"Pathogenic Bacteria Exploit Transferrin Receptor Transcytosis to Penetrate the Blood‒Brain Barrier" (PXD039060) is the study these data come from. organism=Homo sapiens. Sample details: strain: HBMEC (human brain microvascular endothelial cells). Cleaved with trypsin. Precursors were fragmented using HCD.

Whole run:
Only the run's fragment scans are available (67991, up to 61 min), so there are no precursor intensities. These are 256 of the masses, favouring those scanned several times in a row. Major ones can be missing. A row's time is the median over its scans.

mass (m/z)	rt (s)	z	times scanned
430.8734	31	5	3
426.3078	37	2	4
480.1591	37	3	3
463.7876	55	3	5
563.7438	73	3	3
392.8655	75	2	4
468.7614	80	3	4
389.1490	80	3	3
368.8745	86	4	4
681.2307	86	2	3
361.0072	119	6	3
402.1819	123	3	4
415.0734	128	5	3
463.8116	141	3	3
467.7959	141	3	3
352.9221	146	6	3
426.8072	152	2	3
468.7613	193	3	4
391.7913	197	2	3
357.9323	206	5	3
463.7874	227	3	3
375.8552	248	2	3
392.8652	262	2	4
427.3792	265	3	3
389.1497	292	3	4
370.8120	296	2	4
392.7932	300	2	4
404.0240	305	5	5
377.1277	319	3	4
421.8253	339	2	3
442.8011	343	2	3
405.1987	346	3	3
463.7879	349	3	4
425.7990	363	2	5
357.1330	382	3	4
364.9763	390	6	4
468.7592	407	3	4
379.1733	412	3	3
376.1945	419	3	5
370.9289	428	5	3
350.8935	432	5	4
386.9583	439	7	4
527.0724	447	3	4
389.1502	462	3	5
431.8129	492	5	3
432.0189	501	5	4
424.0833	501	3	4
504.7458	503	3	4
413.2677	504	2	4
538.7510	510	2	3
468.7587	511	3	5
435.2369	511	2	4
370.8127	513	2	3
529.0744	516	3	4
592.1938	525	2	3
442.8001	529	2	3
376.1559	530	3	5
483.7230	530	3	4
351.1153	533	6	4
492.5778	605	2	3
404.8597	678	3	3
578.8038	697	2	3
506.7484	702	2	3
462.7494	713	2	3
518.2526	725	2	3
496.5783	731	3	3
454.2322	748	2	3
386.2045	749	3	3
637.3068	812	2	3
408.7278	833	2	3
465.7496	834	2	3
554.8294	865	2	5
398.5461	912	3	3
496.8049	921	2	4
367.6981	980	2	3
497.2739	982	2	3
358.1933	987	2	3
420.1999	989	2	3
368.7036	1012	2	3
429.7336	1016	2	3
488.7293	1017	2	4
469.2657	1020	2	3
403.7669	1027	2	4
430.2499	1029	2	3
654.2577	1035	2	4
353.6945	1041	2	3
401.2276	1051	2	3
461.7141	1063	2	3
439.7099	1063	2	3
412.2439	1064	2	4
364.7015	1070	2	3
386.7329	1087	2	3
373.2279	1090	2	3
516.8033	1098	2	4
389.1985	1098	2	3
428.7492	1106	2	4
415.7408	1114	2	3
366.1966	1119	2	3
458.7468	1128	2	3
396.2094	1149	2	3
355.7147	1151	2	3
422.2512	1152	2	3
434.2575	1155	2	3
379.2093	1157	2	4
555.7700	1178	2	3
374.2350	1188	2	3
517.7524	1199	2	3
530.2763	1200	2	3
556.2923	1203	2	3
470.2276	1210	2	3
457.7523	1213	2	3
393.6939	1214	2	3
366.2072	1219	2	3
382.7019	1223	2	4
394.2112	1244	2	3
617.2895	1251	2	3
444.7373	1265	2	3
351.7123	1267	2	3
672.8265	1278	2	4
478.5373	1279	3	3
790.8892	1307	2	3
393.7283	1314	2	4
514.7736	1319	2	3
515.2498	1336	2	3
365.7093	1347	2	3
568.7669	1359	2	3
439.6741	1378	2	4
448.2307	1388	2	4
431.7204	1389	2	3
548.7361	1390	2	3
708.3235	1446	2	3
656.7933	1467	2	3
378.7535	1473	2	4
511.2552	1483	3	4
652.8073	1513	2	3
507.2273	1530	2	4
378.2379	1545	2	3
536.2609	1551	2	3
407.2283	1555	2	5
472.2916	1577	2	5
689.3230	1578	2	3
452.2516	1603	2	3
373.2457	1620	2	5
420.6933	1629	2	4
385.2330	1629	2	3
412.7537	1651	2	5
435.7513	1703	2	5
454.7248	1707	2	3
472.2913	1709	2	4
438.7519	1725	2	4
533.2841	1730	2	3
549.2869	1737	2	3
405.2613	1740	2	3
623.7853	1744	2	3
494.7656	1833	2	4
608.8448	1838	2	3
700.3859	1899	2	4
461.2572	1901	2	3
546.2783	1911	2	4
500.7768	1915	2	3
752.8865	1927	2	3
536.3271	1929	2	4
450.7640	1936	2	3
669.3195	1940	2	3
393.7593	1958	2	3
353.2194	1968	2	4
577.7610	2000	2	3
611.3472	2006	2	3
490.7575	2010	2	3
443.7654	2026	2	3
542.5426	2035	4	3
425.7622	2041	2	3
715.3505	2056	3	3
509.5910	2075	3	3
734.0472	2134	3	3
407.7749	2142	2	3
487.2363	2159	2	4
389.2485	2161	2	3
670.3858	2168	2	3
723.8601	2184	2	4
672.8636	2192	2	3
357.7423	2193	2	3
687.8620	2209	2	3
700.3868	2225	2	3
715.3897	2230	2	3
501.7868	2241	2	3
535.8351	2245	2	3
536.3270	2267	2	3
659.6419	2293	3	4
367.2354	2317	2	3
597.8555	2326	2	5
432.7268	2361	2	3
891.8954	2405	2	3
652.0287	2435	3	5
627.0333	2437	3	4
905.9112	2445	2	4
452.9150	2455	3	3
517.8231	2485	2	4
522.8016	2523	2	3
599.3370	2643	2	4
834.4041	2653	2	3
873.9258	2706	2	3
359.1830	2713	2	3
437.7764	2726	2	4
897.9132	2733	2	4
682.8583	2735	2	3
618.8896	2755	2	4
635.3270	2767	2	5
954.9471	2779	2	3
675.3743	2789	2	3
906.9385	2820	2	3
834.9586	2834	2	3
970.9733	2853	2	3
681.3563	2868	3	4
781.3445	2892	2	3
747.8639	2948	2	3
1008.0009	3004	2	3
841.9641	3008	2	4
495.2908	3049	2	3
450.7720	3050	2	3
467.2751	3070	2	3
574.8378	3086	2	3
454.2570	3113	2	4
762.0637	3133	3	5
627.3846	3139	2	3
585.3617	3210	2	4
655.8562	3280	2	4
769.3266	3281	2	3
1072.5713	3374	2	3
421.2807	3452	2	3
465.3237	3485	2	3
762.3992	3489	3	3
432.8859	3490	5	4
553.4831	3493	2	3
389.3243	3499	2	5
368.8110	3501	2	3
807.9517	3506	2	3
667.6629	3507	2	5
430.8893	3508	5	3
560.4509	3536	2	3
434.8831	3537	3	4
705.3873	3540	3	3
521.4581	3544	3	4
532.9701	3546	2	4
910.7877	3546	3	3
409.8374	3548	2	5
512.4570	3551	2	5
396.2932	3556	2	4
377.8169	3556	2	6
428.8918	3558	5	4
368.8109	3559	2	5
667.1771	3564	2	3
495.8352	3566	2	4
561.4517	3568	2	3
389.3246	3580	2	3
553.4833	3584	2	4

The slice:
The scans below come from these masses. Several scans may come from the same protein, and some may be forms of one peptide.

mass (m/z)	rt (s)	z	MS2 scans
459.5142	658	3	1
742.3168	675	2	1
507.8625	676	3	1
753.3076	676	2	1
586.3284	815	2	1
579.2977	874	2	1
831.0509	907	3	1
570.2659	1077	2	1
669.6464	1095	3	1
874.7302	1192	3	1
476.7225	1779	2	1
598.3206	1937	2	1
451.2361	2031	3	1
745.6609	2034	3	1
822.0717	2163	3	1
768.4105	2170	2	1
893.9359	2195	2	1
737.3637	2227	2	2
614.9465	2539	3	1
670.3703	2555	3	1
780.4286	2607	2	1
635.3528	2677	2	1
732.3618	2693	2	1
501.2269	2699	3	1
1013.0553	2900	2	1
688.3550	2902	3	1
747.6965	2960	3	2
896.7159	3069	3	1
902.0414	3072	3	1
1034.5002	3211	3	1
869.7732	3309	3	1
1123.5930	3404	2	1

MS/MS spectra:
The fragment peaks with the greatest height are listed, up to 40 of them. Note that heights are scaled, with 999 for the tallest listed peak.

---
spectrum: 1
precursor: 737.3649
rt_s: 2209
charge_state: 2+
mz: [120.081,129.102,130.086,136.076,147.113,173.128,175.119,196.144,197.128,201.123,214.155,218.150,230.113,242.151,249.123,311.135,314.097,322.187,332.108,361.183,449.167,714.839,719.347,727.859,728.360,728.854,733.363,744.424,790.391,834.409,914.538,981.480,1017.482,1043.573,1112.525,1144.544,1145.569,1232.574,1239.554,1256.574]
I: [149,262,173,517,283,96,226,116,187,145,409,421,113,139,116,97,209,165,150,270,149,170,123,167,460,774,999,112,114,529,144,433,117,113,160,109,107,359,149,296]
Fragment annotation:
147.113  y1+ +K
218.150  y2+ +A
1017.482  y9+
1232.574  y11+ +SQ
242.151  b2+ +QI
1256.574  b11+
129.102  y1-H2O+
130.086  y1-NH3+
201.123  y2-NH3+
1239.554  b11-NH3+
214.155  a2+
728.360  precursor-H2O++
728.854  precursor-NH3++
136.076  Y immonium
Best match: QISQAYEVLSDAK with a sodium ion in place of a proton (+21.982 Da) (unlocalised) (0.40)
Source protein: DnaJ homolog subfamily A member 1 (DNAJA1, P31689), if the peptide is right

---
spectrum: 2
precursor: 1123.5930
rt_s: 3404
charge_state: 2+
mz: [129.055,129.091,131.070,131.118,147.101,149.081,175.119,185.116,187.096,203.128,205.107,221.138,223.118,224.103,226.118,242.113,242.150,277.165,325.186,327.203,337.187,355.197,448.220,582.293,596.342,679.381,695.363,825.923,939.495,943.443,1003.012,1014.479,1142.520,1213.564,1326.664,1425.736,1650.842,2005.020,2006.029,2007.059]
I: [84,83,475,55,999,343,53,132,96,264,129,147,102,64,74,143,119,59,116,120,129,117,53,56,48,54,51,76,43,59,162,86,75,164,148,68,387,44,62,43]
Fragment annotation:
175.119  y1+ +R
943.443  y7+
1014.479  y8+ +A
1142.520  y9+ +Q
1213.564  y10+ +A
1326.664  y11+ +L
1425.736  y12+ +V
1650.842  y14+ +PQ
825.923  y14++
2005.020  y18+
1003.012  y18++
242.150  b2+ +LQ
596.342  b6+
224.103  int(PGS-H2O)
242.113  int(PGS)
325.186  int(PQV)
355.197  int(PGSL)
2006.029  y18+ iso1
Best match: LQPGSLPQVLAQATEMLYMR (0.90)
Source protein: Nuclear cap-binding protein subunit 1 (NCBP1, Q09161)

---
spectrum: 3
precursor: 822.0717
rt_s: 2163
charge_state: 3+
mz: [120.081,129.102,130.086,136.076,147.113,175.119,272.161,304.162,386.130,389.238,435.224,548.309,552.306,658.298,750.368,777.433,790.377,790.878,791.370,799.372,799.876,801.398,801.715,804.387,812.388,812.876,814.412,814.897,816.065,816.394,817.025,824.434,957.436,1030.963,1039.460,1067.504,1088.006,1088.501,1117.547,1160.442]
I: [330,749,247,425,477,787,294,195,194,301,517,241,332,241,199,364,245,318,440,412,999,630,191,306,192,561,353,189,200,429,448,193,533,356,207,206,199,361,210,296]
Fragment annotation:
147.113  y1+ +K
812.388  y6+
1117.547  y19++
129.102  y1-H2O+
130.086  y1-NH3+
816.065  precursor-H2O+++
816.394  precursor-NH3+++
136.076  Y immonium
Best match: ETTYYDVLGVKPNATQEELKK with a calcium ion in place of two protons (+37.947 Da); the site is not settled (0.40)
Source protein: DnaJ homolog subfamily A member 1 (DNAJA1, P31689), if the peptide is right

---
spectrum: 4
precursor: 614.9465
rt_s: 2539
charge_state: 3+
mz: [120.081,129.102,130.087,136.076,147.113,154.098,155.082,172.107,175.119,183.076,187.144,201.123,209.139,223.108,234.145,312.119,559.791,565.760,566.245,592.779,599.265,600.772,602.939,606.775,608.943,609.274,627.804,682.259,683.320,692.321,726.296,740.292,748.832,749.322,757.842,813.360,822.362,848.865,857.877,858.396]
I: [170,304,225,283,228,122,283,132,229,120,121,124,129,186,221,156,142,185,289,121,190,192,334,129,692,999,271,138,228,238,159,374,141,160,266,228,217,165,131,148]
Fragment annotation:
147.113  y1+ +K
234.145  y2+ +S
627.804  y12++
692.321  y13++ +E
757.842  y14++ +M
822.362  y15++ +E
857.877  y16++ +A
129.102  y1-H2O+
130.087  y1-NH3+
682.259  y6-NH3+
683.320  y13-H2O++
748.832  y14-H2O++
749.322  y14-NH3++
813.360  y15-H2O++
848.865  y16-H2O++
183.076  b2-NH3+
312.119  b3-NH3+
172.107  a2+
608.943  precursor-H2O+++
609.274  precursor-NH3+++
201.123  int(SI)
Best match: QAEMEGAVQSIQGELSK plus a calcium ion in place of two protons (+37.947 Da), site not determined (0.40)
Source protein: Caveolae-associated protein 1 (CAVIN1, Q6NZI2), if the peptide is right

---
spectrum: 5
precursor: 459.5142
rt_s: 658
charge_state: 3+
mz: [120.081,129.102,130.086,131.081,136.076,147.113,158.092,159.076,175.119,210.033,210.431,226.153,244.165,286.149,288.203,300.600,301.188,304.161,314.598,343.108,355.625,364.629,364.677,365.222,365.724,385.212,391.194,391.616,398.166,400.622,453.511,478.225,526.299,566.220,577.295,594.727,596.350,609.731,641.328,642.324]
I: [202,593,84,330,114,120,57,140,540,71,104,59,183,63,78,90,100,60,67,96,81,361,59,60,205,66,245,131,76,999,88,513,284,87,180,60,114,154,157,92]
Fragment annotation:
175.119  y1+ +R
304.161  y2+ +E
391.194  y3+ +S
478.225  y4+ +S
577.295  y5+ +V
566.220  y11++
609.731  y12++ +S
159.076  b2+ +SA
158.092  y1-NH3+
286.149  y2-H2O+
131.081  a2+
453.511  precursor-H2O+++
Best match: SASSGAEGDVSSER with a calcium ion in place of two protons (+37.947 Da) (unlocalised) (0.90)
Source protein: D-aminoacyl-tRNA deacylase 1 (DTD1, Q8TEA8)

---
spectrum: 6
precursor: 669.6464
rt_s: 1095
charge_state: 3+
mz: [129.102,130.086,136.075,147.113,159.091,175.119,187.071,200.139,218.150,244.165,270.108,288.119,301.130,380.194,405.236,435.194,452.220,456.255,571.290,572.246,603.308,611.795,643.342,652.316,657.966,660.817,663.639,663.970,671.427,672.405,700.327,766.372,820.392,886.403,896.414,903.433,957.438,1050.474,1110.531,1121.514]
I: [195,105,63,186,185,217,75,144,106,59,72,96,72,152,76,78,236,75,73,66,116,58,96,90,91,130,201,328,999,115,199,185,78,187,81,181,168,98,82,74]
Fragment annotation:
147.113  y1+ +K
218.150  y2+ +A
456.255  y4+ +TH
571.290  y5+ +D
700.327  y6+ +E
886.403  y7+ +W
957.438  y8+ +A
380.194  b3+ +IEH
820.392  b8+
1050.474  b10+ +TE
1121.514  b11+ +A
129.102  y1-H2O+
130.086  y1-NH3+
200.139  y2-H2O+
435.194  y7-NH3++
903.433  b9-H2O+
452.220  b9-H2O++
663.639  precursor-H2O+++
663.970  precursor-NH3+++
159.091  W immonium
Best match: IEHPTAGNTEAWEDTHAK (0.99)
Source protein: Neurofibromin (NF1, P21359)

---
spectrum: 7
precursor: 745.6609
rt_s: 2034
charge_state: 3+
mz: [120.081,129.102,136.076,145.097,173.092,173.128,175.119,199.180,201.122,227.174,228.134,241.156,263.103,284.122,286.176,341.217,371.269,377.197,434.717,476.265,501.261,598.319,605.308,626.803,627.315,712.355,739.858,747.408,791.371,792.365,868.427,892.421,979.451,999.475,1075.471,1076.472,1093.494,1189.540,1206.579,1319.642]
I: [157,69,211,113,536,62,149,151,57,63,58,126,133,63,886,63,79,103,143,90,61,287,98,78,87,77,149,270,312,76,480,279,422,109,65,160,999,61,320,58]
Fragment annotation:
175.119  y1+ +R
627.315  y5+
868.427  y8+ +PGS
434.717  y8++
999.475  y9+ +M
626.803  y12++ +GPV
739.858  y14++ +PE
263.103  b2+ +FD
284.122  int(PEG)
120.081  F immonium
136.076  Y immonium
Best match: FDYTDDPEGPVMPGSHSVER (0.90)
Source protein: Nuclear cap-binding protein subunit 1 (NCBP1, Q09161)

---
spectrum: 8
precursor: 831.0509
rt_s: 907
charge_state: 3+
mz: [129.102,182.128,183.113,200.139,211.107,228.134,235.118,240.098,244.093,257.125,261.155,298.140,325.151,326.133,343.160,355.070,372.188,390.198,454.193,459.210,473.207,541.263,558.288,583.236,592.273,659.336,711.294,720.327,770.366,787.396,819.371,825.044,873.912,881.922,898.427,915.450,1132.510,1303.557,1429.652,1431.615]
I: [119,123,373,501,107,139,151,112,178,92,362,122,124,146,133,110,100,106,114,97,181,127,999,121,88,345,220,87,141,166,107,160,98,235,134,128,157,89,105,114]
Fragment annotation:
261.155  y2+ +NK
390.198  y3+ +E
558.288  y5+ +PA
659.336  y6+ +T
787.396  y7+ +Q
915.450  y8+ +Q
1429.652  y12+
881.922  y15++ +PHV
1132.510  y19++
228.134  b2+ +QV
343.160  b3+ +D
129.102  y1-H2O+
372.188  y3-H2O+
541.263  y5-NH3+
770.366  y7-NH3+
898.427  y8-NH3+
211.107  b2-NH3+
325.151  b3-H2O+
326.133  b3-NH3+
454.193  b4-NH3+
583.236  b5-NH3+
711.294  b6-H2O+
473.207  b8-H2O++
1431.615  b12-NH3+
200.139  a2+
825.044  precursor-H2O+++
235.118  int(PH)
244.093  int(DQ)
257.125  int(QQ)
298.140  int(PAE)
592.273  int(PHVEE)
720.327  int(PHVEEQ)
Best match: QVDQEEPHVEEQQQQTPAENK (0.99)
Source protein: Heat shock 70 kDa protein 4 (HSPA4, P34932)

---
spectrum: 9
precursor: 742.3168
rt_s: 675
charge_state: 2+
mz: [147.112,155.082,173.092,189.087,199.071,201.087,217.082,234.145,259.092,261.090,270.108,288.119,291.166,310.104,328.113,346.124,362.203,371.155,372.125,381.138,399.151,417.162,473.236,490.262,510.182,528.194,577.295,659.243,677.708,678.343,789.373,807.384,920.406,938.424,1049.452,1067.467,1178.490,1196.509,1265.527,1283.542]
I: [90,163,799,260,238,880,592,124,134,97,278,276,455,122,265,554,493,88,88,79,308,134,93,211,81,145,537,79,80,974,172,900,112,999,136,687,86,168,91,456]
Fragment annotation:
147.112  y1+ +K
234.145  y2+ +S
291.166  y3+ +G
362.203  y4+ +A
490.262  y5+ +Q
577.295  y6+ +S
678.343  y7+ +T
807.384  y8+ +E
938.424  y9+ +M
1067.467  y10+ +E
1196.509  y11+ +E
1283.542  y12+ +S
201.087  b2+ +AE
288.119  b3+ +S
417.162  b4+ +E
473.236  y5-NH3+
789.373  y8-H2O+
920.406  y9-H2O+
1049.452  y10-H2O+
1178.490  y11-H2O+
1265.527  y12-H2O+
270.108  b3-H2O+
399.151  b4-H2O+
528.194  b5-H2O+
173.092  a2+
189.087  int(TS)
199.071  int(ES-H2O)
217.082  int(ES)
259.092  int(EE)
261.090  int(EM)
328.113  int(ESE-H2O)
346.124  int(ESE)
Best match: AESEEMETSQAGSK (0.99)
Source protein: Heat shock 70 kDa protein 4 (HSPA4, P34932)

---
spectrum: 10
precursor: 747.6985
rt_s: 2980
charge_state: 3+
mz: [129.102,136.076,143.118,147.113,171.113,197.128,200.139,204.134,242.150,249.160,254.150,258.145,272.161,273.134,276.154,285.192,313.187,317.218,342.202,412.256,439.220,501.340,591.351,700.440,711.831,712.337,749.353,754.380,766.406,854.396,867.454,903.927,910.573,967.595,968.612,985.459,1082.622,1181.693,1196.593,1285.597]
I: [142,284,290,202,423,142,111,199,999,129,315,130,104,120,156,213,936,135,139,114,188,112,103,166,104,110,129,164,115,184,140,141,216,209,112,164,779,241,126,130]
Fragment annotation:
147.113  y1+ +K
276.154  y2+ +E
439.220  y3+ +Y
754.380  y6+ +AML
1285.597  y11+
711.831  y12++ +H
854.396  y15++ +GDL
903.927  y16++ +V
985.459  y17++ +Y
272.161  b3+ +ASL
129.102  y1-H2O+
258.145  y2-H2O+
254.150  b3-H2O+
136.076  Y immonium
712.337  y12++ iso1
Best match: ASLYVGDLHSDVTEAMLYEK (0.90)
Source protein: Polyadenylate-binding protein 4 (PABPC4, Q13310)

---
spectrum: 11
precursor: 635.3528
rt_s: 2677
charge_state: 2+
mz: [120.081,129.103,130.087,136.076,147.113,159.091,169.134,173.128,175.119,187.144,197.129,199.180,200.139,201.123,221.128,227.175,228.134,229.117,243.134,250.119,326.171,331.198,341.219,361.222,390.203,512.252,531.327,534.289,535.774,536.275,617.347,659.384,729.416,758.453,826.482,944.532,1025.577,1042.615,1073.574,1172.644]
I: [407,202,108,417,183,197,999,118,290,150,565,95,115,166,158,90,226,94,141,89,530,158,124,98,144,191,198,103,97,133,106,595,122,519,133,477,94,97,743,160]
Fragment annotation:
175.119  y1+ +R
361.222  y3+ +VS
531.327  y5+ +AV
659.384  y6+ +Q
758.453  y7+ +V
944.532  y8+ +W
1073.574  y9+ +E
1172.644  y10+ +V
197.129  b2+ +PV
326.171  b3+ +E
512.252  b4+ +W
169.134  a2+
200.139  int(VQ-CO)
201.123  int(VE-CO)
228.134  int(VQ)
229.117  int(VE)
159.091  W immonium
Best match: PVEWVQAVVSR (0.99)
Source protein: Neurofibromin (NF1, P21359)

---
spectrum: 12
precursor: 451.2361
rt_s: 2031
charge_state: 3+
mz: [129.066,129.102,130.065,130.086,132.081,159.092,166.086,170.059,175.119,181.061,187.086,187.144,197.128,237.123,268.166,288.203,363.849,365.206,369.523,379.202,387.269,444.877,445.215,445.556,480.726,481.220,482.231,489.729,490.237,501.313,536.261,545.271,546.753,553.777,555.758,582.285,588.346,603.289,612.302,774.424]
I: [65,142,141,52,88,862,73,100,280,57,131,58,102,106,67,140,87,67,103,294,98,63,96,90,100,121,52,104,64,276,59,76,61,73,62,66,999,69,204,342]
Fragment annotation:
175.119  y1+ +R
288.203  y2+ +L
555.758  y9++
612.302  y10++ +L
546.753  y9-H2O++
603.289  y10-H2O++
490.237  b4-H2O+
445.556  precursor-NH3+++
Best match: KLEVNEAELLR, carrying a calcium ion in place of two protons (+37.947 Da) at an undetermined site (0.40)
Source protein: Caveolae-associated protein 1 (CAVIN1, Q6NZI2), if the peptide is right

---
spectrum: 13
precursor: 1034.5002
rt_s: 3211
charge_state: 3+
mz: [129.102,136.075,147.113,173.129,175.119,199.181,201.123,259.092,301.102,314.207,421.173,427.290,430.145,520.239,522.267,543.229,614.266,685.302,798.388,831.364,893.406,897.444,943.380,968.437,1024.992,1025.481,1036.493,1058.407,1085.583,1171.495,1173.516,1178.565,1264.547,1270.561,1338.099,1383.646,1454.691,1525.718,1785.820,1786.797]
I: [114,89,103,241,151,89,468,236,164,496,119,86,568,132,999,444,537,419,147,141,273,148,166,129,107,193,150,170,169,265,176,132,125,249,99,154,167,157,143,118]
Fragment annotation:
175.119  y1+ +R
522.267  y4+ +PSY
831.364  y7+ +HGD
968.437  y8+ +H
1178.565  y10+ +PI
1785.820  y15+
893.406  y15++
1173.516  y20++
1338.099  y23++ +TDI
201.123  b2+ +SL
314.207  b3+ +L
427.290  b4+ +L
173.129  a2+
136.075  Y immonium
Best match: SLLLTDISMENVPMDTYPIHHGDPSYR (0.90)
Source protein: Neurofibromin (NF1, P21359)

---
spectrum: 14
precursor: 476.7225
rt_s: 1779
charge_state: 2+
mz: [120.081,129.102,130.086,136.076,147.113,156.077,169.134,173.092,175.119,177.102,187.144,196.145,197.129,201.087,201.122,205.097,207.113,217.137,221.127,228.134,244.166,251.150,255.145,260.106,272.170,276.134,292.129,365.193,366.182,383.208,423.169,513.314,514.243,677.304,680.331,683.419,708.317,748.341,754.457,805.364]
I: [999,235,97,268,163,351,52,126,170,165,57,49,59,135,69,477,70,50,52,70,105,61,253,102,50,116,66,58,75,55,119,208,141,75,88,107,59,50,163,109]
Fragment annotation:
156.077  y1+ +H
255.145  y2+ +V
383.208  y3+ +Q
514.243  y4+ +M
677.304  y5+ +Y
748.341  y6+ +A
805.364  y7+ +G
205.097  b2+ +FG
276.134  b3+ +A
365.193  y3-H2O+
177.102  a2+
228.134  int(QV)
260.106  int(MQ)
292.129  int(GAY)
423.169  int(YMQ)
120.081  F immonium
136.076  Y immonium
Best match: FGAYMQVH (0.99)
Source protein: D-aminoacyl-tRNA deacylase 1 (DTD1, Q8TEA8)

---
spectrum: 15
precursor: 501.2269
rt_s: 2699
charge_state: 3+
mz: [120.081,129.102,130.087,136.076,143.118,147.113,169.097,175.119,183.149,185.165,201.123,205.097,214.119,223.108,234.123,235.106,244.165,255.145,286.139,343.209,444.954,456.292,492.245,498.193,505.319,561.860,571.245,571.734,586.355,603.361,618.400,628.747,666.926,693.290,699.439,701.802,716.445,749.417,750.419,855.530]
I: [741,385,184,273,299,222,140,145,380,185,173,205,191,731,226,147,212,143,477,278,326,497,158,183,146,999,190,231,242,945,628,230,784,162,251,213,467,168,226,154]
Fragment annotation:
147.113  y1+ +K
571.245  y10++
701.802  y12++ +NF
214.119  b2+ +VN
129.102  y1-H2O+
130.087  y1-NH3+
693.290  y12-NH3++
120.081  F immonium
Best match: VNFPENGFLSPDK plus a calcium ion in place of two protons (+37.947 Da), site not determined (0.40)
Source protein: DnaJ homolog subfamily A member 1 (DNAJA1, P31689), if the peptide is right

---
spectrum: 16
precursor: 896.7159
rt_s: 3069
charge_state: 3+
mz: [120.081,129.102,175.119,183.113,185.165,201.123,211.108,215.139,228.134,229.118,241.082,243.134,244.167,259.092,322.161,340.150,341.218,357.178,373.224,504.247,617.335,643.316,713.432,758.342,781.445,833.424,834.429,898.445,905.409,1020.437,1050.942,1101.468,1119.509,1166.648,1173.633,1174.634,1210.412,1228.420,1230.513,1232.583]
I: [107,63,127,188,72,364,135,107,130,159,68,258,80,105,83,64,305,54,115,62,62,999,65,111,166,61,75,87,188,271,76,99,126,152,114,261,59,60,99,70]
Fragment annotation:
175.119  y1+ +R
643.316  y5+
322.161  y5++
758.342  y6+ +D
905.409  y7+ +F
1020.437  y8+ +D
1119.509  y9+ +V
1232.583  y10+ +L
1050.942  y17++
1101.468  y18++ +T
1230.513  y20++ +EE
229.118  b2+ +EV
1228.420  b10+
211.108  b2-H2O+
340.150  b3-H2O+
1210.412  b10-H2O+
201.123  a2+
215.139  int(EL-CO)
228.134  int(QV)
241.082  int(EE-H2O)
243.134  int(EL)
259.092  int(EE)
357.178  int(QVE)
120.081  F immonium
Best match: EVEETDEMDQVELVDFDPNQER, carrying a sodium ion in place of a proton (+21.982 Da) at an undetermined site (0.90)
Source protein: DnaJ homolog subfamily A member 1 (DNAJA1, P31689)

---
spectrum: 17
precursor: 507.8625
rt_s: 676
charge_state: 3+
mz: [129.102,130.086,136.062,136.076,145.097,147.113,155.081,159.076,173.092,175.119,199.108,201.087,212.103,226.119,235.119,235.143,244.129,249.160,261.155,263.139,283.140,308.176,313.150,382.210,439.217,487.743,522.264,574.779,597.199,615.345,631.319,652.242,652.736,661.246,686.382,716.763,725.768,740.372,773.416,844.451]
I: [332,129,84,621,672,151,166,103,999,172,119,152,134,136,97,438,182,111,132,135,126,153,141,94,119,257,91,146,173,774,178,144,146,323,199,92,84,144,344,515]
Fragment annotation:
147.113  y1+ +K
661.246  y12++
725.768  y13++ +E
201.087  b2+ +AE
129.102  y1-H2O+
130.086  y1-NH3+
652.242  y12-H2O++
652.736  y12-NH3++
716.763  y13-H2O++
173.092  a2+
Best match: AESEEMETSQAGSK with a calcium ion in place of two protons (+37.947 Da); the site is not settled (0.40)
Source protein: Heat shock 70 kDa protein 4 (HSPA4, P34932), if the peptide is right

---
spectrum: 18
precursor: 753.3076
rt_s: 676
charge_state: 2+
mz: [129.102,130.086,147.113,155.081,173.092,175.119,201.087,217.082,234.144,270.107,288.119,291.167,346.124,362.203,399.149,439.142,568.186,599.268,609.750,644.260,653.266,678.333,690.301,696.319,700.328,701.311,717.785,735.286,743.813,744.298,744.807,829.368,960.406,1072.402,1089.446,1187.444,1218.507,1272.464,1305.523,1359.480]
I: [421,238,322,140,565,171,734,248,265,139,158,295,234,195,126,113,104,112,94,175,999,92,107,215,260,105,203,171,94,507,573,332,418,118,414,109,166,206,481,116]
Fragment annotation: -
Best match: not identified

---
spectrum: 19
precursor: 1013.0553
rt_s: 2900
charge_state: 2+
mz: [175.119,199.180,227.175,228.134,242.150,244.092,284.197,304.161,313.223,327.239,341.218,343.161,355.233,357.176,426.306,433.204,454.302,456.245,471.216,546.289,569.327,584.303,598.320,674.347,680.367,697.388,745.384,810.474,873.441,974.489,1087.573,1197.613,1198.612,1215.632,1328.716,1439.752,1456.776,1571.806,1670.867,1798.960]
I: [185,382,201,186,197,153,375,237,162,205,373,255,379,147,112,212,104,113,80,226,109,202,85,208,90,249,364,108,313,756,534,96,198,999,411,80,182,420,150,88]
Fragment annotation:
175.119  y1+ +R
304.161  y2+ +E
433.204  y3+ +E
546.289  y4+ +L
674.347  y5+ +Q
745.384  y6+ +A
873.441  y7+ +Q
974.489  y8+ +T
1087.573  y9+ +L
1215.632  y10+ +Q
1328.716  y11+ +I
1456.776  y12+ +Q
1571.806  y13+ +D
1670.867  y14+ +V
227.175  b2+ +II
284.197  b3+ +G
355.233  b4+ +A
454.302  b5+ +V
569.327  b6+ +D
697.388  b7+ +Q
810.474  b8+ +I
1197.613  y10-H2O+
1198.612  y10-NH3+
1439.752  y12-NH3+
680.367  b7-NH3+
199.180  a2+
327.239  a4+
426.306  a5+
228.134  int(GAV)
242.150  int(QI)
244.092  int(DQ)
341.218  int(IGAV)
343.161  int(VDQ)
357.176  int(DQI)
456.245  int(VDQI)
Best match: IIGAVDQIQLTQAQLEER (0.99)
Source protein: Caveolae-associated protein 1 (CAVIN1, Q6NZI2)

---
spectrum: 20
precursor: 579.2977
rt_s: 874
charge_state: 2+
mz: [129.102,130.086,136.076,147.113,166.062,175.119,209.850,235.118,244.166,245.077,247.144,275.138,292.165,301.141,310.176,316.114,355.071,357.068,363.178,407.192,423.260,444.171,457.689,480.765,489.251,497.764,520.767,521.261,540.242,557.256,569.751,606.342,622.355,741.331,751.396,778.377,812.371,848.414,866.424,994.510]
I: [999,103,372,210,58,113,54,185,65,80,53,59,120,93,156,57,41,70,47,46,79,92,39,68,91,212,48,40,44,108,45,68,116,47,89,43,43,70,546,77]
Fragment annotation:
147.113  y1+ +K
310.176  y2+ +Y
423.260  y3+ +L
622.355  y5+ +AQ
751.396  y6+ +E
866.424  y7+ +D
994.510  y8+ +K
497.764  y8++
292.165  b2+ +YK
407.192  b3+ +D
848.414  b7+
129.102  y1-H2O+
130.086  y1-NH3+
489.251  y8-NH3++
275.138  b2-NH3+
245.077  int(DE)
316.114  int(DEA)
444.171  int(DEAQ)
136.076  Y immonium
Best match: YKDEAQLYK (0.99)
Source protein: Exocyst complex component 3 (EXOC3, O60645)

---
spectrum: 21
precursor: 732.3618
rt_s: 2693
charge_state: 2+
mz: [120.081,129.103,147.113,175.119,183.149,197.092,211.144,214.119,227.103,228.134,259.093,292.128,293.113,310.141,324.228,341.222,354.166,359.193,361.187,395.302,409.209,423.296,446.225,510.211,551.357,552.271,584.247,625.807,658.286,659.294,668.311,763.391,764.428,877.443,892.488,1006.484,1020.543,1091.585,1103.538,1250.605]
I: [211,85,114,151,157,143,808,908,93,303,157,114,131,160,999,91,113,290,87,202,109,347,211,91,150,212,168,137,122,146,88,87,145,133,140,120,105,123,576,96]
Fragment annotation:
147.113  y1+ +K
359.193  y3+ +PD
446.225  y4+ +S
877.443  y8+
1006.484  y9+ +E
1103.538  y10+ +P
552.271  y10++
1250.605  y11+ +F
625.807  y11++
214.119  b2+ +VN
361.187  b3+ +F
129.103  y1-H2O+
197.092  b2-NH3+
120.081  F immonium
Best match: VNFPENGFLSPDK (0.99)
Source protein: DnaJ homolog subfamily A member 1 (DNAJA1, P31689)

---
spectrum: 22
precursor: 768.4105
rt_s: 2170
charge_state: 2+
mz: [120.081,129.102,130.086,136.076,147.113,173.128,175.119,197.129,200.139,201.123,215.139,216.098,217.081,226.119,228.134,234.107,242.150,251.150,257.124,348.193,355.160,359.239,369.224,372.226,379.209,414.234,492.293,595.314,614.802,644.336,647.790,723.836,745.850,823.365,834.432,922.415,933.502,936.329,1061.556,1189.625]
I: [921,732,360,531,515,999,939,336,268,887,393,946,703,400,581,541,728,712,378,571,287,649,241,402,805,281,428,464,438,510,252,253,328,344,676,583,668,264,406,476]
Fragment annotation:
234.107  y2+ +QS
251.150  b2+ +IH
379.209  b3+ +Q
492.293  b4+ +I
834.432  b8+
933.502  b9+ +V
1061.556  b10+ +Q
1189.625  b11+ +Q
595.314  b11++
216.098  y2-H2O+
217.081  y2-NH3+
Best match: IHQIGPGMVQQIQS (0.90)
Source protein: DnaJ homolog subfamily A member 1 (DNAJA1, P31689)

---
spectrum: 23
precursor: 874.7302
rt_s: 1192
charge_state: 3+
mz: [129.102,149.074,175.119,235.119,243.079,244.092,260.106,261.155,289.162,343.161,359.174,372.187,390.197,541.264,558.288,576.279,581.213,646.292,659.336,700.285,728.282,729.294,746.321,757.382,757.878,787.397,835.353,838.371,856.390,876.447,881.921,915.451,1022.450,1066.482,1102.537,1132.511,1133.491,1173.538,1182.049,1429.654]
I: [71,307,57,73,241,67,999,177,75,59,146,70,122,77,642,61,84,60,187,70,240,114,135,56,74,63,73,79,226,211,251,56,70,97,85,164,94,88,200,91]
Against scan 8, this peptide measures about 131.04 Da heavier. Recurring here: that scan's y3+, y5+, y6+, y7+, y8+, y12+, y15++ and y19++. Moved by the same mass: scan 8's b2+ to 359.174 (b3+ here).
Fragment annotation:
261.155  y2+ +NK
390.197  y3+ +E
558.288  y5+ +PA
659.336  y6+ +T
787.397  y7+ +Q
915.451  y8+ +Q
1429.654  y12+
881.921  y15++ +PHV
1132.511  y19++
1182.049  y20++ +V
260.106  b2+ +MQ
359.174  b3+ +V
129.102  y1-H2O+
372.187  y3-H2O+
541.264  y5-NH3+
1066.482  y18-NH3++
1173.538  y20-NH3++
243.079  b2-NH3+
235.119  int(PH)
244.092  int(DQ)
343.161  int(QVD)
Best match: MQVDQEEPHVEEQQQQTPAENK (0.90)
Source protein: Heat shock 70 kDa protein 4 (HSPA4, P34932)

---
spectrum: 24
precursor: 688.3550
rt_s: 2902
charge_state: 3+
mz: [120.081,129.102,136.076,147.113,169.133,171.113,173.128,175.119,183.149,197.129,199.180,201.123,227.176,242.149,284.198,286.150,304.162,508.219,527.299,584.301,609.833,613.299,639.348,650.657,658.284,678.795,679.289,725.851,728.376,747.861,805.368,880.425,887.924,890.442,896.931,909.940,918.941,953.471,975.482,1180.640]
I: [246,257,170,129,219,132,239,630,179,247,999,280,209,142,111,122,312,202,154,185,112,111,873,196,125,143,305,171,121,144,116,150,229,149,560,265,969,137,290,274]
Fragment annotation:
175.119  y1+ +R
304.162  y2+ +E
890.442  y15++
918.941  y16++ +G
975.482  y17++ +I
650.657  y17+++
227.176  b2+ +II
284.198  b3+ +G
286.150  y2-H2O+
909.940  y16-H2O++
199.180  a2+
242.149  int(IGA)
Best match: IIGAVDQIQLTQAQLEER with a calcium ion in place of two protons (+37.947 Da) (unlocalised) (0.35)
Source protein: Caveolae-associated protein 1 (CAVIN1, Q6NZI2), if the peptide is right

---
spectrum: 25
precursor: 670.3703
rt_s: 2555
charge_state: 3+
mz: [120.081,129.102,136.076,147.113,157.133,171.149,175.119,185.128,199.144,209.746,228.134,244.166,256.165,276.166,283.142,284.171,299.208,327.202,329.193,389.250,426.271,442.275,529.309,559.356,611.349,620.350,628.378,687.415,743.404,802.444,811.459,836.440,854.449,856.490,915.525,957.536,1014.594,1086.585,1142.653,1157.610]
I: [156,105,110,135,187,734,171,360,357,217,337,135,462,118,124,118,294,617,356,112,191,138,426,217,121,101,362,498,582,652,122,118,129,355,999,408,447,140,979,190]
Fragment annotation:
147.113  y1+ +K
284.171  y2+ +H
611.349  y5+ +VEV
811.459  y7+ +SL
620.350  b6+
854.449  b8+ +FS
129.102  y1-H2O+
743.404  y14-NH3++
836.440  b8-H2O+
120.081  F immonium
Best match: VNVHGIFSVSSASLVEVHK (0.90)
Source protein: Heat shock 70 kDa protein 4 (HSPA4, P34932)
Probably mixed in: VVGAVIDQGLITR, 2+, precursor 670.90. Ions: y1+ 175.119, b2+ 199.144, b3+ 256.165, y2+ 276.166, b4+ 327.202, y3+ 389.250, b5+ 426.271, y5+ 559.356, y6+ 687.415, y7+ 802.444, y8+ 915.525, y9+ 1014.594, y11+ 1142.653

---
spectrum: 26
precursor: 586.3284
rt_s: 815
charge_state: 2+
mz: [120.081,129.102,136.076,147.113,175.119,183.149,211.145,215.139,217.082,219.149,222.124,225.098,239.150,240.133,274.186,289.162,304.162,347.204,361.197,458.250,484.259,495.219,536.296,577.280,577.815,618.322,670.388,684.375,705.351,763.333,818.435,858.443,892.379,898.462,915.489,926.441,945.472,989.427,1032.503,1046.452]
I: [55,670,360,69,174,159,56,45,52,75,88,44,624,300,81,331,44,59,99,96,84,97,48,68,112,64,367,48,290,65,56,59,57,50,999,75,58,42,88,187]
Fragment annotation:
175.119  y1+ +R
289.162  y2+ +N
618.322  y5+ +TLD
705.351  y6+ +S
818.435  y7+ +I
915.489  y8+ +P
458.250  y8++
898.462  y8-NH3+
239.150  b2-H2O+
240.133  b2-NH3+
577.815  precursor-NH3++
183.149  int(PI-CO)
211.145  int(PI)
215.139  int(TL)
Best match: QKPISTLDNR (0.99)
Source protein: DnaJ homolog subfamily A member 1 (DNAJA1, P31689)

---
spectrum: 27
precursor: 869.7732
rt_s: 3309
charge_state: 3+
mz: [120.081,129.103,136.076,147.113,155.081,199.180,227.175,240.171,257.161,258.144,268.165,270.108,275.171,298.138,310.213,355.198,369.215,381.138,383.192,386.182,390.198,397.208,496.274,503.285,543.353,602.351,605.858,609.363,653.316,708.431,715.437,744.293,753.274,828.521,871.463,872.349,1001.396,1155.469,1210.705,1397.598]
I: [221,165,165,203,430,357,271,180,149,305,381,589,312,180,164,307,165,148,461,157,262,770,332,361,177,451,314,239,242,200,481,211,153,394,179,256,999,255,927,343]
Fragment annotation:
147.113  y1+ +K
275.171  y2+ +Q
390.198  y3+ +D
503.285  y4+ +L
602.351  y5+ +V
715.437  y6+ +I
828.521  y7+ +I
1210.705  y11+
605.858  y11++
386.182  b3+ +TFH
744.293  b7+
872.349  b8+ +Q
1001.396  b9+ +E
1155.469  b11+ +PG
1397.598  b13+ +LE
129.103  y1-H2O+
257.161  y2-H2O+
258.144  y2-NH3+
155.081  int(PG)
199.180  int(II-CO)
227.175  int(II)
268.165  int(PGL)
270.108  int(PGD)
383.192  int(PGDI)
397.208  int(EPGL)
496.274  int(PGDII)
609.363  int(PGDIII)
120.081  F immonium
Best match: TFHGEGDQEPGLEPGDIIIVLDQK (0.99)
Source protein: DnaJ homolog subfamily A member 1 (DNAJA1, P31689)

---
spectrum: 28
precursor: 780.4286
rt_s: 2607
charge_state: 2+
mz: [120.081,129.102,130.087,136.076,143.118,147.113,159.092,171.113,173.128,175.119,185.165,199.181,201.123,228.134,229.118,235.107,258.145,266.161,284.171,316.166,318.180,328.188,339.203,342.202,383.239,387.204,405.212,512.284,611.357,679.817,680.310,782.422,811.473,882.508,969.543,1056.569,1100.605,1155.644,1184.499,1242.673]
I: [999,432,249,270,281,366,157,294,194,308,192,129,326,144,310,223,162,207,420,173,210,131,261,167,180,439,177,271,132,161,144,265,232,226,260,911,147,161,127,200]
Against scan 25, this peptide measures about 449.25 Da lighter. The peaks in common include scan 25's y1+, y2+, y5+ and y7+. Moved by the same mass: scan 25's b8+ to 405.212 (b4+ here).
Fragment annotation:
147.113  y1+ +K
284.171  y2+ +H
383.239  y3+ +V
512.284  y4+ +E
611.357  y5+ +V
811.473  y7+ +SL
882.508  y8+ +A
969.543  y9+ +S
1056.569  y10+ +S
1155.644  y11+ +V
1242.673  y12+ +S
171.113  b2+ +GI
318.180  b3+ +F
405.212  b4+ +S
129.102  y1-H2O+
130.087  y1-NH3+
266.161  y2-H2O+
387.204  b4-H2O+
143.118  a2+
173.128  int(SL-CO)
201.123  int(SL)
229.118  int(VE)
235.107  int(FS)
328.188  int(VEV)
342.202  int(LVE)
120.081  F immonium
Best match: GIFSVSSASLVEVHK (0.99)
Source protein: Heat shock 70 kDa protein 4 (HSPA4, P34932)

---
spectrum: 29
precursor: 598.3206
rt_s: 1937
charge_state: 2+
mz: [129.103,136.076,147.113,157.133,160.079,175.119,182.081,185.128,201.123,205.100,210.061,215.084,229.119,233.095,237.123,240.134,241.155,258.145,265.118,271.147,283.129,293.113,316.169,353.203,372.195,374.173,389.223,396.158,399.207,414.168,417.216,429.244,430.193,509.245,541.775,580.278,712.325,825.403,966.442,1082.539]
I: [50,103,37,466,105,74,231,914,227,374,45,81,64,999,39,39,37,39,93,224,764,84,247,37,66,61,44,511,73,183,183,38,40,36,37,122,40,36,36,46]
Fragment annotation:
147.113  y1+ +K
712.325  y6+
825.403  y7+ +I
1082.539  y10+ +GSL
541.775  y10++
258.145  b3+ +IGS
129.103  y1-H2O+
240.134  b3-H2O+
Best match: IGSLIDVNQSK with a sodium ion in place of a proton (+21.982 Da) (unlocalised) (0.40)
Source protein: Protein mago nashi homolog 2 (MAGOHB, Q96A72) (or a close relative), if the peptide is right

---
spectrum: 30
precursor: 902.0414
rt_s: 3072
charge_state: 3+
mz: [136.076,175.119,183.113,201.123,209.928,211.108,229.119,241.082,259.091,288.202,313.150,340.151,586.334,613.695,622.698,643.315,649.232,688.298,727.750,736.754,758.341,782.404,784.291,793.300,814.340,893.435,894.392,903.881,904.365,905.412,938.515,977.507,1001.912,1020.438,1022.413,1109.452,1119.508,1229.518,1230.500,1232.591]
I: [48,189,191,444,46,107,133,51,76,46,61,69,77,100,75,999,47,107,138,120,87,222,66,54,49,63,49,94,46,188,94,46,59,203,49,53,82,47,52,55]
Fragment annotation:
175.119  y1+ +R
643.315  y5+
758.341  y6+ +D
905.412  y7+ +F
1020.438  y8+ +D
1119.508  y9+ +V
1232.591  y10+ +L
1109.452  y18++
229.119  b2+ +EV
211.108  b2-H2O+
340.151  b3-H2O+
201.123  a2+
241.082  int(EE-H2O)
259.091  int(EE)
Best match: EVEETDEMDQVELVDFDPNQER with a potassium ion in place of a proton (+37.956 Da) (unlocalised) (0.40)
Source protein: DnaJ homolog subfamily A member 1 (DNAJA1, P31689), if the peptide is right

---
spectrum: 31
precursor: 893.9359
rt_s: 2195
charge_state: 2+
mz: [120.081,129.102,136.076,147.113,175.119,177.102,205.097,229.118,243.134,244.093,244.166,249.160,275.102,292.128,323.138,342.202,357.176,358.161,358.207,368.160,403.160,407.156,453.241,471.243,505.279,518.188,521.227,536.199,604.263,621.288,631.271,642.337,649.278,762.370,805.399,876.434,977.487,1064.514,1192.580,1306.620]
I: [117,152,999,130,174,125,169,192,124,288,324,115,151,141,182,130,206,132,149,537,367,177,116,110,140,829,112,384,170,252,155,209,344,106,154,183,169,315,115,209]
Fragment annotation:
147.113  y1+ +K
244.166  y2+ +P
358.207  y3+ +N
505.279  y4+ +F
642.337  y5+ +H
805.399  y6+ +Y
876.434  y7+ +A
977.487  y8+ +T
1064.514  y9+ +S
1192.580  y10+ +Q
1306.620  y11+ +N
205.097  b2+ +GF
368.160  b3+ +Y
129.102  y1-H2O+
177.102  a2+
120.081  F immonium
136.076  Y immonium
Best match: GFYLNQSTAYHFNPK (0.99)
Source protein: Clustered mitochondria protein homolog (CLUH, O75153)

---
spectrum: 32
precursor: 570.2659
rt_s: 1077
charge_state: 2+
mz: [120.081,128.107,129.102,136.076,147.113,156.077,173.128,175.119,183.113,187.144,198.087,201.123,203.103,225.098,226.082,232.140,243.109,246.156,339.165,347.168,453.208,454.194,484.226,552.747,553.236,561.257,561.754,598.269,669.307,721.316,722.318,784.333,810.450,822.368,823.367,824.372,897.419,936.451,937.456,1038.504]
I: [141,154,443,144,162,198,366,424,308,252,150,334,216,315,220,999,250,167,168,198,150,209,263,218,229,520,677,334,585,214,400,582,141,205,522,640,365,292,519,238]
Fragment annotation:
175.119  y1+ +R
232.140  y2+ +G
347.168  y3+ +D
484.226  y4+ +H
598.269  y5+ +N
669.307  y6+ +A
784.333  y7+ +D
897.419  y8+ +L
243.109  b2+ +QN
225.098  b2-H2O+
226.082  b2-NH3+
339.165  b3-NH3+
453.208  b4-H2O+
454.194  b4-NH3+
561.257  precursor-H2O++
561.754  precursor-NH3++
Best match: QNLDANHDGR (0.99)
Source protein: Protein S100-A16 (S100A16, Q96FQ6)

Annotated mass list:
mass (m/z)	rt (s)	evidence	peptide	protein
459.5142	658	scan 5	SASSGAEGDVSSER + a calcium ion in place of two protons (+37.947 Da) (site open)	DTD1
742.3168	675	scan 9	AESEEMETSQAGSK	HSPA4
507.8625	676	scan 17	AESEEMETSQAGSK and a calcium ion in place of two protons (+37.947 Da), position not fixed by the fragments (only a guess)	HSPA4, if the peptide is right
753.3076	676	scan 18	not assigned	-
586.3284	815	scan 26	QKPISTLDNR	DNAJA1
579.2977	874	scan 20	YKDEAQLYK	EXOC3
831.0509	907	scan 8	QVDQEEPHVEEQQQQTPAENK	HSPA4
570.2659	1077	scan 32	QNLDANHDGR	S100A16
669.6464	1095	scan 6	IEHPTAGNTEAWEDTHAK	NF1
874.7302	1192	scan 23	MQVDQEEPHVEEQQQQTPAENK	HSPA4
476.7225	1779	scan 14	FGAYMQVH	DTD1
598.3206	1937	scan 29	IGSLIDVNQSK with a sodium ion in place of a proton (+21.982 Da); the site is not settled (only a guess)	MAGOHB (or a close relative), if the peptide is right
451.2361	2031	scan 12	KLEVNEAELLR + a calcium ion in place of two protons (+37.947 Da) (site open) (only a guess)	CAVIN1, if the peptide is right
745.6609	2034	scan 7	FDYTDDPEGPVMPGSHSVER	NCBP1
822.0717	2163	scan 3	ETTYYDVLGVKPNATQEELKK + a calcium ion in place of two protons (+37.947 Da) (site open) (only a guess)	DNAJA1, if the peptide is right
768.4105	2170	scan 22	IHQIGPGMVQQIQS	DNAJA1
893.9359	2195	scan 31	GFYLNQSTAYHFNPK	CLUH
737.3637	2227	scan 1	QISQAYEVLSDAK with a sodium ion in place of a proton (+21.982 Da) (unlocalised) (only a guess)	DNAJA1, if the peptide is right
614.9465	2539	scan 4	QAEMEGAVQSIQGELSK, carrying a calcium ion in place of two protons (+37.947 Da) at an undetermined site (only a guess)	CAVIN1, if the peptide is right
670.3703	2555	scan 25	VNVHGIFSVSSASLVEVHK	HSPA4
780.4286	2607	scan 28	GIFSVSSASLVEVHK	HSPA4
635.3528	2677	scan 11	PVEWVQAVVSR	NF1
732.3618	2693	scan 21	VNFPENGFLSPDK	DNAJA1
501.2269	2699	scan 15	VNFPENGFLSPDK with a calcium ion in place of two protons (+37.947 Da); the site is not settled (only a guess)	DNAJA1, if the peptide is right
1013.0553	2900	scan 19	IIGAVDQIQLTQAQLEER	CAVIN1
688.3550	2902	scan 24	IIGAVDQIQLTQAQLEER + a calcium ion in place of two protons (+37.947 Da) (site open) (only a guess)	CAVIN1, if the peptide is right
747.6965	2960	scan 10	ASLYVGDLHSDVTEAMLYEK	PABPC4
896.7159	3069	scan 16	EVEETDEMDQVELVDFDPNQER with a sodium ion in place of a proton (+21.982 Da) (unlocalised)	DNAJA1
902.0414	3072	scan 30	EVEETDEMDQVELVDFDPNQER and a potassium ion in place of a proton (+37.956 Da), position not fixed by the fragments (only a guess)	DNAJA1, if the peptide is right
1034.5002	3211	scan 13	SLLLTDISMENVPMDTYPIHHGDPSYR	NF1
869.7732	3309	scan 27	TFHGEGDQEPGLEPGDIIIVLDQK	DNAJA1
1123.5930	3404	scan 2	LQPGSLPQVLAQATEMLYMR	NCBP1

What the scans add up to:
- Scans 2 and 7: 2 peptides of Nuclear cap-binding protein subunit 1 (NCBP1, Q09161). These scans cover residues 292-311 and 382-401 of its 790 residues.
- Scans 5 and 14: 2 peptides of D-aminoacyl-tRNA deacylase 1 (DTD1, Q8TEA8). These scans cover residues 127-134 and 194-207 of its 209 residues.
- Scans 6, 11 and 13: 3 peptides of Neurofibromin (NF1, P21359). These scans cover residues 6-16, 766-783 and 2460-2486 of its 2839 residues.
- Scans 8, 9, 23, 25 and 28: 5 peptides of Heat shock 70 kDa protein 4 (HSPA4, P34932). These scans cover residues 484-502 and 522-557 of its 840 residues. Scan 17 may belong here too.
- Scans 16, 21, 22, 26 and 27: 5 peptides of DnaJ homolog subfamily A member 1 (DNAJA1, P31689). These scans cover residues 162-175, 223-246, 274-283, 326-338 and 351-372 of its 397 residues. Scans 1, 3, 15 and 30 may belong here too.